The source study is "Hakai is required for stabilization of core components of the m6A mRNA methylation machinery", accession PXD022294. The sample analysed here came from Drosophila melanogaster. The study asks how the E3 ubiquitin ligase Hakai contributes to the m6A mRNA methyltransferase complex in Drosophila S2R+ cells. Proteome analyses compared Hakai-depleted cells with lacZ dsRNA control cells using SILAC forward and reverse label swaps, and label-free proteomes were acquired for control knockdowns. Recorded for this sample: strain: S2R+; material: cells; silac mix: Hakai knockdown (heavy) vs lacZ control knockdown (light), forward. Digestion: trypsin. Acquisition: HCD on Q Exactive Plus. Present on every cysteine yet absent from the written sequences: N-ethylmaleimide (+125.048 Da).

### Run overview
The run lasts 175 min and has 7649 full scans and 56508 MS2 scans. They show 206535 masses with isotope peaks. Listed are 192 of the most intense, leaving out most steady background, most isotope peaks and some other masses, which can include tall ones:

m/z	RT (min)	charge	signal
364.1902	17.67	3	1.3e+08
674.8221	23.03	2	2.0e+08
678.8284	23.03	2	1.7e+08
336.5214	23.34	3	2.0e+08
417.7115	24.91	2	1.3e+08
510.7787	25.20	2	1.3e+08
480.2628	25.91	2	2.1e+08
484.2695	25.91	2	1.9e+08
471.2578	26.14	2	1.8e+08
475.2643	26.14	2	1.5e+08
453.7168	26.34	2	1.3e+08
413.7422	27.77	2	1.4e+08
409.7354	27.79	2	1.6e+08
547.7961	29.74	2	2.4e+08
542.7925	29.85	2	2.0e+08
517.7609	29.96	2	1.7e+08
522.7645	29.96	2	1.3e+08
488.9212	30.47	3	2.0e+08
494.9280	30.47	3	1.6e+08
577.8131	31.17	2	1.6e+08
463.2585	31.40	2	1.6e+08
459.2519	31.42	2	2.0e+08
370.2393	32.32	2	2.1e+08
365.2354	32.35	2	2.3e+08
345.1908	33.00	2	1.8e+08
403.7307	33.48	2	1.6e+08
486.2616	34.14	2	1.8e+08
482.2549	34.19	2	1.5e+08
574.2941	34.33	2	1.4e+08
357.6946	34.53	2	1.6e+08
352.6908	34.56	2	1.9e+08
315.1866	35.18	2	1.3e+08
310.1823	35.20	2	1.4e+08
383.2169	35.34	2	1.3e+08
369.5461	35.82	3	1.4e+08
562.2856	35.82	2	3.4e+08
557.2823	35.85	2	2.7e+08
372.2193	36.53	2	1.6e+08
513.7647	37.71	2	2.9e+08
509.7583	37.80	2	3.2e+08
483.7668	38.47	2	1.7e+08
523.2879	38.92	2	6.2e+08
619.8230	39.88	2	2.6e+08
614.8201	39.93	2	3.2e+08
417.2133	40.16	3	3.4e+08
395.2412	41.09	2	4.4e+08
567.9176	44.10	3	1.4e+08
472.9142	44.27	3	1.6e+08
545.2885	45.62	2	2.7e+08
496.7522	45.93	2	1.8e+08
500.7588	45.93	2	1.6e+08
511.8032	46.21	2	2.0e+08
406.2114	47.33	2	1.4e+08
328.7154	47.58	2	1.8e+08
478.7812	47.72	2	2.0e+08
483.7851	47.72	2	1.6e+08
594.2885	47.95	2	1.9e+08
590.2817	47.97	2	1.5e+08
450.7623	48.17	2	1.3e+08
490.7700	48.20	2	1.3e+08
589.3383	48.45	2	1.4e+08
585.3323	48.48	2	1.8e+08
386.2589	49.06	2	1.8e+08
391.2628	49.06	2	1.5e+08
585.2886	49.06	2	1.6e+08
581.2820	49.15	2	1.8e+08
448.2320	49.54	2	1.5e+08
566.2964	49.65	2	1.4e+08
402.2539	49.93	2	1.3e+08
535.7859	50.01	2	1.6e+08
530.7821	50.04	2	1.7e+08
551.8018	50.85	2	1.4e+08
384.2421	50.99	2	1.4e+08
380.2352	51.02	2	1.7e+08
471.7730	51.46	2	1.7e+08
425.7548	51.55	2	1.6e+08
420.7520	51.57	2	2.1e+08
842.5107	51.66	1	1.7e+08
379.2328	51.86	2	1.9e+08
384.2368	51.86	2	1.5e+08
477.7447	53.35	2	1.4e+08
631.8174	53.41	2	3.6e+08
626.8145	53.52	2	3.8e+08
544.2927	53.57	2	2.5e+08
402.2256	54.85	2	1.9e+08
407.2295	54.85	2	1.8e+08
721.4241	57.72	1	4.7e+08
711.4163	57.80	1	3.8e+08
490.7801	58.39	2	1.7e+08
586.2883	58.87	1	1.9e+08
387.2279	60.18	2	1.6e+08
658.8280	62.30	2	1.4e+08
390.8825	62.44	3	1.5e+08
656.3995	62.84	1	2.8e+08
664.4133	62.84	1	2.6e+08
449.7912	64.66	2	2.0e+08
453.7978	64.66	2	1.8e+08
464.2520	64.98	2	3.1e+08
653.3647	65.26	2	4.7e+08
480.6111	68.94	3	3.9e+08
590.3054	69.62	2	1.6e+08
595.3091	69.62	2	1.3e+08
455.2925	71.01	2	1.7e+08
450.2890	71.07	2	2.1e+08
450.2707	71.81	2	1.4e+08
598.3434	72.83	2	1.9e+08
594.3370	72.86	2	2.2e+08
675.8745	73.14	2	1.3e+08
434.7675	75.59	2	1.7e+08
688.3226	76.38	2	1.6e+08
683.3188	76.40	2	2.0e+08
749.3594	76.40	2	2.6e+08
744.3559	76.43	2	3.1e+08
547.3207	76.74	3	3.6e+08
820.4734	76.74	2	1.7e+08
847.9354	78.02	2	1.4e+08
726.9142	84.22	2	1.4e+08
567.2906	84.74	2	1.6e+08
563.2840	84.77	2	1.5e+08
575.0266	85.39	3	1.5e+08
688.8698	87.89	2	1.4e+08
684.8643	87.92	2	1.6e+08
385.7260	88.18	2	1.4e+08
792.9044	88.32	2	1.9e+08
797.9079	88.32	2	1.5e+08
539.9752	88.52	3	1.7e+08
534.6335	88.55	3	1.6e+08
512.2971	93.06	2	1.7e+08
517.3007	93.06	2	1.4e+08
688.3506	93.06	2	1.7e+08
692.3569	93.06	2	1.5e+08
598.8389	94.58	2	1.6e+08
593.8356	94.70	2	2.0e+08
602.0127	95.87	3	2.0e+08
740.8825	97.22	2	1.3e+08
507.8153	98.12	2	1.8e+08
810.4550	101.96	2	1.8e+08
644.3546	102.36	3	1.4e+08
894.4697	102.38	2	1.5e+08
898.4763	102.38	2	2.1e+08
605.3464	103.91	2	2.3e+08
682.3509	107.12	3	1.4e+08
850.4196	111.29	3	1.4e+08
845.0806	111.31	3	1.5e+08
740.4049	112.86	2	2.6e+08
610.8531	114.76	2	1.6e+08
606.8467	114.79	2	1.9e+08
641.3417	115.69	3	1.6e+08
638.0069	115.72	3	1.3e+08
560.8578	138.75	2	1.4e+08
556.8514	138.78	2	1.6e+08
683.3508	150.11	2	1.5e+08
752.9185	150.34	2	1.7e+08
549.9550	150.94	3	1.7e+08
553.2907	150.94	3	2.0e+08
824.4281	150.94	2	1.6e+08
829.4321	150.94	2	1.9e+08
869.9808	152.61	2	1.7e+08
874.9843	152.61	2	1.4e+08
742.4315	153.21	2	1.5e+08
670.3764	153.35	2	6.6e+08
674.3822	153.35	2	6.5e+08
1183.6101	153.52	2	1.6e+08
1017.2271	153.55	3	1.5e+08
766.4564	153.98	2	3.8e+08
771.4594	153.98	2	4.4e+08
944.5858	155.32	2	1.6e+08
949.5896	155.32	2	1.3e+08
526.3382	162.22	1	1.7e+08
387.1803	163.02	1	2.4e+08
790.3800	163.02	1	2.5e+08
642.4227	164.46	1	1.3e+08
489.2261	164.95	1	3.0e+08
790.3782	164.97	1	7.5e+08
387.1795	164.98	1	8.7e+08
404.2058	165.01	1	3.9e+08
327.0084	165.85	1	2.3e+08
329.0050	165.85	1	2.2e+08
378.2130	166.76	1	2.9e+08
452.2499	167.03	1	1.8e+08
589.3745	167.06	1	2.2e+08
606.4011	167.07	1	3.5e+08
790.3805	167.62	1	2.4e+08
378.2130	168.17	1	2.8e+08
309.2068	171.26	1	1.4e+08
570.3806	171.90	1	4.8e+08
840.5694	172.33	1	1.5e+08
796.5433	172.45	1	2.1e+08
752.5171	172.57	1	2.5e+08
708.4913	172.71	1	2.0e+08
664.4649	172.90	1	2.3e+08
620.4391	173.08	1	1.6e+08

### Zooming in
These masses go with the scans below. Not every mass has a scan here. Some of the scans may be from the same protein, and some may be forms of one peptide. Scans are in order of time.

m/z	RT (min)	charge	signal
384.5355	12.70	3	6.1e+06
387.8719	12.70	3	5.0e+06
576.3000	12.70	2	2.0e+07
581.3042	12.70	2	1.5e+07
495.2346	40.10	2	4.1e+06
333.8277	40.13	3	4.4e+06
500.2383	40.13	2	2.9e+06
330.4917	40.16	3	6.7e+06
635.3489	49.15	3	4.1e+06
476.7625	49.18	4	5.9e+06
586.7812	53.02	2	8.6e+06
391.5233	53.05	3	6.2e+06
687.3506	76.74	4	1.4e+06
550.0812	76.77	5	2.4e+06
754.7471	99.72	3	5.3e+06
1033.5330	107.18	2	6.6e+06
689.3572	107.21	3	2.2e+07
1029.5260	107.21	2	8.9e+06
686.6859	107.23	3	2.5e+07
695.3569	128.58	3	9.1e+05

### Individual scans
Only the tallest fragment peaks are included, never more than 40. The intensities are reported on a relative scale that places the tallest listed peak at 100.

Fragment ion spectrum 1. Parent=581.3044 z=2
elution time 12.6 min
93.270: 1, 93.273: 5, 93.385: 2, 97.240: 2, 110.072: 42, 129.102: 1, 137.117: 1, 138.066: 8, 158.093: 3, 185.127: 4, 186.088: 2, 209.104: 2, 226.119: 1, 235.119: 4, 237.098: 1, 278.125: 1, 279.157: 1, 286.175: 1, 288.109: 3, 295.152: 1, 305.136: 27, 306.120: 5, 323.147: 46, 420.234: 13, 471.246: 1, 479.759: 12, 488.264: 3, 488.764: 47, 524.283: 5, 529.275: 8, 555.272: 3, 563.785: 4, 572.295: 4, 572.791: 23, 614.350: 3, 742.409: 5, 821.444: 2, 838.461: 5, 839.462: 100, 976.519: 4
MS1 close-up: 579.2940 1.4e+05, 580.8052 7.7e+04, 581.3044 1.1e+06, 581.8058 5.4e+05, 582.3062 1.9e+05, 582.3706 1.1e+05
Top candidate: NAHPQSQITR[+10.0083]
ID confidence: confident
Source protein: Actin-interacting protein 1 (flr, Q9VU68)
Matched peaks:
immonium H 110.072
a2 158.093
y1 185.127
b2 186.088
int. AH 209.104
int. PQ 226.119
int. HP 235.119
y2 286.175
a3 295.152
b3-H2O 305.136
b3-NH3 306.120
b3 323.147
y7^2 420.234
y8-H2O^2 479.759
y8^2 488.764
y9^2 524.283
prec-H2O^2 572.295
prec-NH3^2 572.791
y5 614.350
y6 742.409
y7-H2O 821.444
y7 839.462
y8 976.519

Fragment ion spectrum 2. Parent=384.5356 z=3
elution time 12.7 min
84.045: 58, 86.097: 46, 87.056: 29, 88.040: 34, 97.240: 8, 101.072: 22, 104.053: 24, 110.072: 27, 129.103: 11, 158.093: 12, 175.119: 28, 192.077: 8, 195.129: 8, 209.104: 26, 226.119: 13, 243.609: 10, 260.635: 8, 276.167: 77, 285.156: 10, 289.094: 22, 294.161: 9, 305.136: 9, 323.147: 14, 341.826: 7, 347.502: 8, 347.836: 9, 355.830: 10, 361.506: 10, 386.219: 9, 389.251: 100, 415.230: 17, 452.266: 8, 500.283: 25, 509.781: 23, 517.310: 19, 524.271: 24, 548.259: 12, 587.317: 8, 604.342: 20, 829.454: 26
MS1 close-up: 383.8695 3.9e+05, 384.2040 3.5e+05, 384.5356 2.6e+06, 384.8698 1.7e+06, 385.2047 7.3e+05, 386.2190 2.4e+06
Relative to scan 1, this peptide measures about 10.01 Da lighter. Shared peaks include scan 1's b3. Moved by the same mass, divided by the ion's charge: that scan's y1 to 175.119, y2 to 276.167, y5 to 604.342, y7 to 829.454, y7^2 to 415.230.
Top candidate: NAHPQSQITR
ID confidence: confident
Source protein: Actin-interacting protein 1 (flr, Q9VU68)
Matched peaks:
immonium Q-NH3 84.045
immonium L/I 86.097
a1 87.056
immonium Q 101.072
immonium H 110.072
a2 158.093
y1 175.119
y3^2 195.129
int. AH 209.104
int. PQ 226.119
y2 276.167
y5-NH3^2 294.161
b3-H2O 305.136
b3 323.147
y3 389.251
y7^2 415.230
y4-NH3 500.283
y4 517.310
b5 548.259
y5-NH3 587.317
y5 604.342
y7 829.454

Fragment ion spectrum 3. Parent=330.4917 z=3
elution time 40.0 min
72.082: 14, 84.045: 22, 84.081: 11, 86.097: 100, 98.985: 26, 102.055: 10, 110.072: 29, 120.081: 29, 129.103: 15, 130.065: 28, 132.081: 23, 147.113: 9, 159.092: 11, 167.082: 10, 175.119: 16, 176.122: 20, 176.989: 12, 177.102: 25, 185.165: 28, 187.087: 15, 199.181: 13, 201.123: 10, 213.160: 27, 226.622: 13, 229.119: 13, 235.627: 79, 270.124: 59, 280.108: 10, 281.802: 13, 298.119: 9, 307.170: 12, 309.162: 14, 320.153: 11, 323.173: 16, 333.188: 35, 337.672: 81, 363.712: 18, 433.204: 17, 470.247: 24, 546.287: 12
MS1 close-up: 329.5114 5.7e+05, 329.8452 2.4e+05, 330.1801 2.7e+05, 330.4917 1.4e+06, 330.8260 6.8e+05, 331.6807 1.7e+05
Top candidate: EWGFHSAR
ID confidence: confident
Source protein: Actin-interacting protein 1 (flr, Q9VU68)
Matched peaks:
immonium E-H2O 84.045
a1 102.055
immonium H 110.072
immonium F 120.081
immonium W 159.092
y1 175.119
y4-H2O^2 226.622
y4^2 235.627
b2-H2O 298.119
y5^2 309.162
y3 333.188
y6^2 337.672
y4 470.247

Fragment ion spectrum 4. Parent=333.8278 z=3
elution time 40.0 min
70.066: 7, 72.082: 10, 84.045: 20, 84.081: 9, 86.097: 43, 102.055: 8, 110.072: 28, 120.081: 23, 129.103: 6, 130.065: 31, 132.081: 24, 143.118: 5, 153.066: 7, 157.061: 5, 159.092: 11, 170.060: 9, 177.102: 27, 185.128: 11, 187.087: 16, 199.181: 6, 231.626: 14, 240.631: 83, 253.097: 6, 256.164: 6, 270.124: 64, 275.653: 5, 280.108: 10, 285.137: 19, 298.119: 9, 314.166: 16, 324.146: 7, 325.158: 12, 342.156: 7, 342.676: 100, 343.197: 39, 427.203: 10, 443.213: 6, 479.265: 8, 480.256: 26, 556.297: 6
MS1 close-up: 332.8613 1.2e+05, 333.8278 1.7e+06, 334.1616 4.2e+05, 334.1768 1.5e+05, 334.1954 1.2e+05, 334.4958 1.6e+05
Against scan 3, the neutral mass is about 10.01 Da heavier. Moved by the same mass, divided by the ion's charge: that scan's y1 to 185.128, y3 to 343.197, y4 to 480.256, y4^2 to 240.631, y5^2 to 314.166.
Top candidate: EWGFHSAR[+10.0083]
ID confidence: confident
Source protein: Actin-interacting protein 1 (flr, Q9VU68)
Matched peaks:
immonium E-H2O 84.045
a1 102.055
immonium H 110.072
immonium F 120.081
immonium W 159.092
y1 185.128
y4-H2O^2 231.626
y4^2 240.631
y2 256.164
int. FH 285.137
b2-H2O 298.119
y5^2 314.166
int. GFH 342.156
y6^2 342.676
y3 343.197
y7-NH3^2 427.203
y4 480.256

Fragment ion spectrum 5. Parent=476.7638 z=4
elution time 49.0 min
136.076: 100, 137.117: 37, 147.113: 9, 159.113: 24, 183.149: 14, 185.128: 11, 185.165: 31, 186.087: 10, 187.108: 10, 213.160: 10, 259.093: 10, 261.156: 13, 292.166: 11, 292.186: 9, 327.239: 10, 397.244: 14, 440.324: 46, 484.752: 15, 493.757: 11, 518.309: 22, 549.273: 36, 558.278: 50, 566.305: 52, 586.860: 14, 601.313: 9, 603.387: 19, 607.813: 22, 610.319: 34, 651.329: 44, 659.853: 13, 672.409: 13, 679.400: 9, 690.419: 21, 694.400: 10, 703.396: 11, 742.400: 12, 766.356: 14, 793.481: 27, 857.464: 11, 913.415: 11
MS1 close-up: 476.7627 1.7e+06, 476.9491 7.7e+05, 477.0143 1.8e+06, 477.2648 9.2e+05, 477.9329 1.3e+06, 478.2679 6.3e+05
Top candidate: KVVLYSVEEYKPAHNK
ID confidence: confident
Source protein: Actin-interacting protein 1 (flr, Q9VU68)
Matched peaks:
immonium Y 136.076
y1 147.113
int. SV-CO 159.113
int. VL-CO 185.165
int. SV 187.108
int. VL 213.160
int. EE 259.093
y2 261.156
int. YK 292.166
b3 327.239
b4 440.324
y8-H2O^2 484.752
y8^2 493.757
y5-NH3 549.273
y9^2 558.278
y5 566.305
b5 603.387
y10^2 607.813
y11^2 651.329
b6-H2O 672.409
b6 690.419
y6 694.400
y7 857.464

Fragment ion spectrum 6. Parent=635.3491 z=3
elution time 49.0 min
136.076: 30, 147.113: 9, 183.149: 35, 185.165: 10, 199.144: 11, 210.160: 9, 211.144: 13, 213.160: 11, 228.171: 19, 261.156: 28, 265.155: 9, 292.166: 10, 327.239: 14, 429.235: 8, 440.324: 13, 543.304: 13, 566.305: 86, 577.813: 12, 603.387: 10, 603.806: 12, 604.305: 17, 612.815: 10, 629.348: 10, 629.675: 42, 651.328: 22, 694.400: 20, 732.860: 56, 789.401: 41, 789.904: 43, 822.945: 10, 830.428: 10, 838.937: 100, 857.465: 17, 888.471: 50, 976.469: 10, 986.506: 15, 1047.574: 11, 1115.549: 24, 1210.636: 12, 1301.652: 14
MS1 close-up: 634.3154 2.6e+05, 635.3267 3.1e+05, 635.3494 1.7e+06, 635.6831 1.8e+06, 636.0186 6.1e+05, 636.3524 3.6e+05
The same neutral mass as scan 5, at another charge and at about the same time. Shared peaks include scan 5's b4, b5, y1, y2, y5, y6, y7 and y11^2.
Top candidate: KVVLYSVEEYKPAHNK
ID confidence: confident
Source protein: Actin-interacting protein 1 (flr, Q9VU68)
Matched peaks:
immonium Y 136.076
y1 147.113
int. VL-CO 185.165
int. VV 199.144
b2-H2O 210.160
b2-NH3 211.144
int. VL 213.160
b2 228.171
y2 261.156
int. YK 292.166
b3 327.239
y7^2 429.235
b4 440.324
y5 566.305
b5 603.387
prec-H2O^3 629.348
prec-NH3^3 629.675
y11^2 651.328
y6 694.400
y12^2 732.860
y13^2 789.401
y13^2+i 789.904
y14-NH3^2 830.428
y14^2 838.937
y7 857.465
y15^2 888.471
y8 986.506
b9 1047.574
y9 1115.549
b10 1210.636
y11 1301.652

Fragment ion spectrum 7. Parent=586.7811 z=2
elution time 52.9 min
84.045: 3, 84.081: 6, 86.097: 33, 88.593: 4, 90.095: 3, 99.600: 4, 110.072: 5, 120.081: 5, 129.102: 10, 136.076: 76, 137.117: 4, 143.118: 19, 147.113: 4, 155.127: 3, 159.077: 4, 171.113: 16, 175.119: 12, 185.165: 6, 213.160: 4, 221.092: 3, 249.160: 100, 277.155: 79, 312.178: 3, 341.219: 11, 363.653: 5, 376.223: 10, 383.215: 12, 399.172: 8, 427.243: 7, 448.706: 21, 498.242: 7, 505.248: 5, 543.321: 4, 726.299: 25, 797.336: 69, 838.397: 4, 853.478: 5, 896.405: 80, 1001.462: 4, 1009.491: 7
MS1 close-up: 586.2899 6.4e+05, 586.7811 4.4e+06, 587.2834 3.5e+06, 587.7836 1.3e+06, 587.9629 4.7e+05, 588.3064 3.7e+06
Top candidate: YLVACDAHR
ID confidence: confident
Source protein: Actin-interacting protein 1 (flr, Q9VU68)
Matched peaks:
immonium L/I 86.097
immonium H 110.072
immonium Y 136.076
int. VA-CO 143.118
int. VA 171.113
y1 175.119
int. LV-CO 185.165
int. LV 213.160
a2 249.160
b2 277.155
y2 312.178
y5^2 363.653
b3 376.223
y3 383.215
y6^2 399.172
y7^2 448.706
y4 498.242
y8^2 505.248
y5 726.299
y6 797.336
y7 896.405
y8 1009.491

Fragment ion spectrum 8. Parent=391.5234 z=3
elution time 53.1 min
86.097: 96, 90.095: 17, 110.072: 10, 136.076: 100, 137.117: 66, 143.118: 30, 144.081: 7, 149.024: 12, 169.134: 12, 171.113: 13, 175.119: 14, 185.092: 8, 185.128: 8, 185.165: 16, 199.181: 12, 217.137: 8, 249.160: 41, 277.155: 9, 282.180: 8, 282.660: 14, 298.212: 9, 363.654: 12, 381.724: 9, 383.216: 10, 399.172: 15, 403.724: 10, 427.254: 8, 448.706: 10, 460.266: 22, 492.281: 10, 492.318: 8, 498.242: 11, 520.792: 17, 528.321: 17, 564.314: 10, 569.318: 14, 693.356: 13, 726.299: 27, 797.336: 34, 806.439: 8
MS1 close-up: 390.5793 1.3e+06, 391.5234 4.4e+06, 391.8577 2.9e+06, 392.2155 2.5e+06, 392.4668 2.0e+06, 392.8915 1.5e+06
Same neutral mass as scan 7, at another charge and at about the same time. The peaks in common include scan 7's y1, y3, y4, y5, y5^2, y6, y6^2 and y7^2.
Top candidate: YLVACDAHR
ID confidence: confident
Source protein: Actin-interacting protein 1 (flr, Q9VU68)
Matched peaks:
immonium L/I 86.097
immonium H 110.072
immonium Y 136.076
int. VA-CO 143.118
int. VA 171.113
y1 175.119
a2 249.160
b2 277.155
y5^2 363.654
y3 383.216
y6^2 399.172
y7^2 448.706
y4 498.242
y5 726.299
y6 797.336

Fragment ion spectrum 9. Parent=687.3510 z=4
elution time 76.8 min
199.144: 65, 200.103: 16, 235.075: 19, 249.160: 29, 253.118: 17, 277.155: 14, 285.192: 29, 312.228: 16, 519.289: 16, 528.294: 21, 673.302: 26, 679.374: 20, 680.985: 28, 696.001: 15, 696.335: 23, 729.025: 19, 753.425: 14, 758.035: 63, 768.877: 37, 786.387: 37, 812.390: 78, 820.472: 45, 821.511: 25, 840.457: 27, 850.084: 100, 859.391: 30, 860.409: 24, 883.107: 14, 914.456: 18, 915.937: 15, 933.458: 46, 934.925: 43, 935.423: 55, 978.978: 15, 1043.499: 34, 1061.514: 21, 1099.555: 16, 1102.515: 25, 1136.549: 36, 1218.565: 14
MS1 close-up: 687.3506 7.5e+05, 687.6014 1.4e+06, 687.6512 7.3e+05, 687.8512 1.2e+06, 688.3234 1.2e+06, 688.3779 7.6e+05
Top candidate: VVLYSVEEYKPAHNKEWGFHSAR
ID confidence: probable
Source protein: Actin-interacting protein 1 (flr, Q9VU68)
Matched peaks:
b2 199.144
int. LY-CO 249.160
int. LY 277.155
b3 312.228
y17^3 696.001
y17^3+i 696.335
y18^3 729.025
y19^3 758.035
y13^2 768.877
y20^3 812.390
y21^3 850.084
y7 860.409
y22^3 883.107
y15^2 914.456
y16^2 978.978
y17^2 1043.499
y19^2 1136.549

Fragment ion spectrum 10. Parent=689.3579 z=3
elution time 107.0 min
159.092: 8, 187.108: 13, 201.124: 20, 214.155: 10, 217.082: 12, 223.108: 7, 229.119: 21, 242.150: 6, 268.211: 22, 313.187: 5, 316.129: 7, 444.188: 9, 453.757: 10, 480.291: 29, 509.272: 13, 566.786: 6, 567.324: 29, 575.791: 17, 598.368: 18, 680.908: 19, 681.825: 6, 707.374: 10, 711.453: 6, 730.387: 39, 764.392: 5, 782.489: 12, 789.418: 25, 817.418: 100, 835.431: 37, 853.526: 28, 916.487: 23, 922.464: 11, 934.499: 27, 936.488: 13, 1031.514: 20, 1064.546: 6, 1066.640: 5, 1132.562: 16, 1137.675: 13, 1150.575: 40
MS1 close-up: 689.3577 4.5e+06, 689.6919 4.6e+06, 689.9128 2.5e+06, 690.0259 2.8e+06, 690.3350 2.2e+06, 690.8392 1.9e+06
Top candidate: VELDHLGAVTDVSYSPDLK[+8.0142]
ID confidence: confident
Source protein: Actin-interacting protein 1 (flr, Q9VU68)
Matched peaks:
int. VS 187.108
a2 201.124
int. TD 217.082
b2 229.119
int. LGA 242.150
y2 268.211
y4 480.291
b10-H2O^2 509.272
y10^2 566.786
y5 567.324
b11^2 575.791
b6 707.374
y6 730.387
b7 764.392
y7 817.418
b8 835.431
y8 916.487
b9 934.499
y9 1031.514
y10 1132.562
b11 1150.575

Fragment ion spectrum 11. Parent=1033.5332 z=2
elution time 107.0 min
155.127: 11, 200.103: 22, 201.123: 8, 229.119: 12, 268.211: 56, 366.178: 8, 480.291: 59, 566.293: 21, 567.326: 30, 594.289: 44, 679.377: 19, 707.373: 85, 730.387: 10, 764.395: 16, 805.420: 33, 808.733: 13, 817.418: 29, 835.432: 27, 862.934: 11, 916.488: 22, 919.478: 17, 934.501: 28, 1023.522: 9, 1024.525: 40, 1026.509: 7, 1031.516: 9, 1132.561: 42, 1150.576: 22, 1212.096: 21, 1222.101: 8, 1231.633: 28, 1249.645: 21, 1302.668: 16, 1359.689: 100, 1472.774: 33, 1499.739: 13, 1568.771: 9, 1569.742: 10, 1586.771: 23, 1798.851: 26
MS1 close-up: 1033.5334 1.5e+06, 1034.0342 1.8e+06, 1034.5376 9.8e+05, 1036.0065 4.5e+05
The same neutral mass as scan 10, in a different charge state and at about the same time. Shared peaks include that scan's y2, y4, y5, y6, y7, y8, y9 and y10.
Top candidate: VELDHLGAVTDVSYSPDLK[+8.0142]
ID confidence: confident
Source protein: Actin-interacting protein 1 (flr, Q9VU68)
Matched peaks:
y1 155.127
a2 201.123
b2 229.119
y2 268.211
int. LDH 366.178
y4 480.291
a5 566.293
y5 567.326
b5 594.289
a6 679.377
b6 707.373
y6 730.387
b7 764.395
y15^2 805.420
y7 817.418
b8 835.432
y16^2 862.934
y8 916.488
y17^2 919.478
b9 934.501
prec-H2O^2 1024.525
y9 1031.516
y10 1132.561
b11 1150.576
y11 1231.633
b12 1249.645
y12 1302.668
y13 1359.689
y14 1472.774
b14 1499.739
b15-H2O 1568.771
b15 1586.771
b17 1798.851

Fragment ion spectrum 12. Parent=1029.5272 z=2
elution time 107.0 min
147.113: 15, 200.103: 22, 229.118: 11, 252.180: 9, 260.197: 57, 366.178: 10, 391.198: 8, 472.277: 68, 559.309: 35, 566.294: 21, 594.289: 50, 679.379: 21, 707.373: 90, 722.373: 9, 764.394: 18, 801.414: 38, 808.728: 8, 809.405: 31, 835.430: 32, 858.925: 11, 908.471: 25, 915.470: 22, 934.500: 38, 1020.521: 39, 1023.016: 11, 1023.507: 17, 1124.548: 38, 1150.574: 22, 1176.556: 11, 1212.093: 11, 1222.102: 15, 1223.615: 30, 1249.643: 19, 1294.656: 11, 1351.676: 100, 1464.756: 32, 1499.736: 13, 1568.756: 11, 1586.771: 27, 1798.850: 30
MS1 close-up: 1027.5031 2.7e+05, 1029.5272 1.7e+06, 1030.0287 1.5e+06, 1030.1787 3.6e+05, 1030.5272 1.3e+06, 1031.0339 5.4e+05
Against scan 11, the neutral mass is about 8.01 Da lighter. Shared peaks include that scan's b7, b8, b9, b11, b12, b14, b15 and b17. Moved by the same mass: that scan's y1 to 147.113, y2 to 260.197, y4 to 472.277, y5 to 559.309, y6 to 722.373.
Top candidate: VELDHLGAVTDVSYSPDLK
ID confidence: confident
Source protein: Actin-interacting protein 1 (flr, Q9VU68)
Matched peaks:
y1 147.113
b2 229.118
y2 260.197
int. LDH 366.178
y4 472.277
y5 559.309
a5 566.294
b5 594.289
a6 679.379
b6 707.373
y6 722.373
b7 764.394
y15^2 801.414
y7 809.405
b8 835.430
y16^2 858.925
y8 908.471
y17^2 915.470
b9 934.500
prec-H2O^2 1020.521
y9 1023.507
y10 1124.548
b11 1150.574
y11 1223.615
b12 1249.643
y12 1294.656
y13 1351.676
y14 1464.756
b14 1499.736
b15-H2O 1568.756
b15 1586.771
b17 1798.850

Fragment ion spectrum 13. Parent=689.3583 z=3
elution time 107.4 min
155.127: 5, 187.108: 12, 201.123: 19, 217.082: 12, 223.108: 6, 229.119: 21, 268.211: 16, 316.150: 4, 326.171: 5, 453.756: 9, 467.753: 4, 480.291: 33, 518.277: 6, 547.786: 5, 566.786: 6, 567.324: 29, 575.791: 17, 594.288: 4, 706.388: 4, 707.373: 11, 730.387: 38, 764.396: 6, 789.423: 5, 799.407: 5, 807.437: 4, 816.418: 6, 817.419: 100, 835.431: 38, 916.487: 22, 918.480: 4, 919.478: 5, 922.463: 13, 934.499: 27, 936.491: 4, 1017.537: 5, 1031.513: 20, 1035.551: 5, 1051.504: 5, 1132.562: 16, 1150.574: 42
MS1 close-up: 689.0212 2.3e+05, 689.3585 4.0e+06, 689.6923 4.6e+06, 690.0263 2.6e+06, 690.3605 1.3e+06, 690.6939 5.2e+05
Same precursor as scan 10 and at about the same time. The peaks in common include scan 10's y4, y5, y6, y7, y8, y9, y10 and y10^2.
Top candidate: VELDHLGAVTDVSYSPDLK[+8.0142]
ID confidence: confident
Source protein: Actin-interacting protein 1 (flr, Q9VU68)
Matched peaks:
y1 155.127
int. VS 187.108
a2 201.123
int. TD 217.082
b2 229.119
y2 268.211
int. VTD 316.150
int. PDL 326.171
b9^2 467.753
y4 480.291
b10^2 518.277
y10^2 566.786
y5 567.324
b11^2 575.791
b5 594.288
b6 707.373
y6 730.387
b7 764.396
y7-H2O 799.407
a8 807.437
y7 817.419
b8 835.431
y8 916.487
y17^2 919.478
b9 934.499
b10-H2O 1017.537
y9 1031.513
b10 1035.551
y10 1132.562
b11 1150.574

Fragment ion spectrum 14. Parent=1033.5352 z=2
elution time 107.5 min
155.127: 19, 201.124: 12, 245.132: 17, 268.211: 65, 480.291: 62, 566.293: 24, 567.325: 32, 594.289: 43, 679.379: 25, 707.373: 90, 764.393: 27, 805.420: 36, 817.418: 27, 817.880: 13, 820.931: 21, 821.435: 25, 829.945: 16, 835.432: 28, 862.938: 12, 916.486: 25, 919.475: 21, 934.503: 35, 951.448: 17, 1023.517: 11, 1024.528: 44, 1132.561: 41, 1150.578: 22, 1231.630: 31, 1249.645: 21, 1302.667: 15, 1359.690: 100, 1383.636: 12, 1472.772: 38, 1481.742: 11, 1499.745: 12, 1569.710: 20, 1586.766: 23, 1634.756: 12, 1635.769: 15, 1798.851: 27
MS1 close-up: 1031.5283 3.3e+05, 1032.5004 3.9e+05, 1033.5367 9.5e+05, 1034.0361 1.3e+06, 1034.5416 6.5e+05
The same neutral mass as scan 13, at another charge and at about the same time. Recurring here: that scan's y1, y2, y4, y5, y7, y8, y10 and y17^2.
Top candidate: VELDHLGAVTDVSYSPDLK[+8.0142]
ID confidence: confident
Source protein: Actin-interacting protein 1 (flr, Q9VU68)
Matched peaks:
y1 155.127
a2 201.124
y2 268.211
y4 480.291
a5 566.293
y5 567.325
b5 594.289
a6 679.379
b6 707.373
b7 764.393
y15^2 805.420
y7 817.418
b8 835.432
y16^2 862.938
y8 916.486
y17^2 919.475
b9 934.503
prec-H2O^2 1024.528
y10 1132.561
b11 1150.578
y11 1231.630
b12 1249.645
y12 1302.667
y13 1359.690
y14 1472.772
b14 1499.745
b15 1586.766
b17 1798.851

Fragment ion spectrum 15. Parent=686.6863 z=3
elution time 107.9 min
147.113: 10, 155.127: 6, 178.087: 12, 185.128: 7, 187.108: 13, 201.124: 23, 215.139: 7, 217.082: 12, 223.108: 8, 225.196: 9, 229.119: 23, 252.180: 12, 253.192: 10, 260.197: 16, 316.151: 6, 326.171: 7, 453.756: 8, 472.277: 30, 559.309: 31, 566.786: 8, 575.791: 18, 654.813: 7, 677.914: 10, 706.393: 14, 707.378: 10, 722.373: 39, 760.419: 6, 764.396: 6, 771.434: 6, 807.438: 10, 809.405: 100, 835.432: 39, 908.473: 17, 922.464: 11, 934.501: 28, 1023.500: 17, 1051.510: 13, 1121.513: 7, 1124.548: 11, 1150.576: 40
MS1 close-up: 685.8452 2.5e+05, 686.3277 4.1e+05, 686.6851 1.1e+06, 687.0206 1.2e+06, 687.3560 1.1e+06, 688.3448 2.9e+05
The same neutral mass as scan 12, at another charge. Shared peaks include scan 12's y2, y4, y5, y6, y7, y8, y9 and y10.
Top candidate: VELDHLGAVTDVSYSPDLK
ID confidence: confident
Source protein: Actin-interacting protein 1 (flr, Q9VU68)
Matched peaks:
y1 147.113
int. VS 187.108
a2 201.124
int. TD 217.082
b2 229.119
y2 260.197
int. VTD 316.151
int. PDL 326.171
y4 472.277
y5 559.309
b11-H2O^2 566.786
b11^2 575.791
b6 707.378
y6 722.373
b7 764.396
a8 807.438
y7 809.405
b8 835.432
y8 908.473
b9 934.501
y9 1023.500
y10 1124.548
b11 1150.576

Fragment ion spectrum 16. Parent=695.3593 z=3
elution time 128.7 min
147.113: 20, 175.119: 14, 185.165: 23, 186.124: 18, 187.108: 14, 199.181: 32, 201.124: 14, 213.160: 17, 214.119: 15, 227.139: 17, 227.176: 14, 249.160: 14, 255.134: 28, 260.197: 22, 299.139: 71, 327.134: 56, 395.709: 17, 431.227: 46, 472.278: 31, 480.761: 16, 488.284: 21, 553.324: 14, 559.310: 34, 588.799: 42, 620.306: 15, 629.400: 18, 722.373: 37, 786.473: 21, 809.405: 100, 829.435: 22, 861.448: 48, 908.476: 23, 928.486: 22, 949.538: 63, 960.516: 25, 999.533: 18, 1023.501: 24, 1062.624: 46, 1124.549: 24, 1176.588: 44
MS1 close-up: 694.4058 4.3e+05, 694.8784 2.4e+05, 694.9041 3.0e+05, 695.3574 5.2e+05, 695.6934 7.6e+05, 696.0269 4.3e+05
Relative to scan 12, the neutral mass is about 26.02 Da heavier. The peaks in common include that scan's y2, y4, y5, y6, y7, y8, y9 and y10. Shifted by that mass: that scan's b2 to 255.134, b5 to 620.306, b8 to 861.448, b9 to 960.516, b11 to 1176.588.
Top candidate: [+26.0157]-VELDHLGAVTDVSYSPDLK
ID confidence: probable
Source protein: Actin-interacting protein 1 (flr, Q9VU68)
Matched peaks:
y1 147.113
int. VS 187.108
int. VT 201.124
a2 227.139
b2 255.134
y2 260.197
b7^2 395.709
b8^2 431.227
y4 472.278
b9^2 480.761
y5 559.310
b11^2 588.799
b5 620.306
y6 722.373
y7 809.405
b8 861.448
y8 908.476
b9 960.516
y9 1023.501
y10 1124.549
b11 1176.588

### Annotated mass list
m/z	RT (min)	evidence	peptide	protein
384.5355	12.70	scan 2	NAHPQSQITR	flr
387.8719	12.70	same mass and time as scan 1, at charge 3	NAHPQSQITR[+10.0083]	flr
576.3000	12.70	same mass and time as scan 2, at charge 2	NAHPQSQITR	flr
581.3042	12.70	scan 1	NAHPQSQITR[+10.0083]	flr
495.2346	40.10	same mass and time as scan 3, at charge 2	EWGFHSAR	flr
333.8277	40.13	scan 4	EWGFHSAR[+10.0083]	flr
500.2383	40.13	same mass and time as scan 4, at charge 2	EWGFHSAR[+10.0083]	flr
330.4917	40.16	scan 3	EWGFHSAR	flr
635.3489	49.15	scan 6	KVVLYSVEEYKPAHNK	flr
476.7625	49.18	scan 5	KVVLYSVEEYKPAHNK	flr
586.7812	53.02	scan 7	YLVACDAHR	flr
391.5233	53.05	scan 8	YLVACDAHR	flr
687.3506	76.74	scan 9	VVLYSVEEYKPAHNKEWGFHSAR	flr
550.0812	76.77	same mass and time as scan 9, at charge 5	VVLYSVEEYKPAHNKEWGFHSAR	flr
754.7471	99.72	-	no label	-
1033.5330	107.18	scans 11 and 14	VELDHLGAVTDVSYSPDLK[+8.0142]	flr
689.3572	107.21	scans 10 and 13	VELDHLGAVTDVSYSPDLK[+8.0142]	flr
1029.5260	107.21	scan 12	VELDHLGAVTDVSYSPDLK	flr
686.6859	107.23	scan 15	VELDHLGAVTDVSYSPDLK	flr
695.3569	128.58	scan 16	[+26.0157]-VELDHLGAVTDVSYSPDLK	flr

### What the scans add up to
- Scans 1, 2, 3, 4, 5, 6, 7, 8, 9, 10, 11, 12, 13, 14, 15 and 16: 6 peptides of Actin-interacting protein 1 (flr, Q9VU68). These scans cover residues 484-535 and 573-582 of its 608 residues.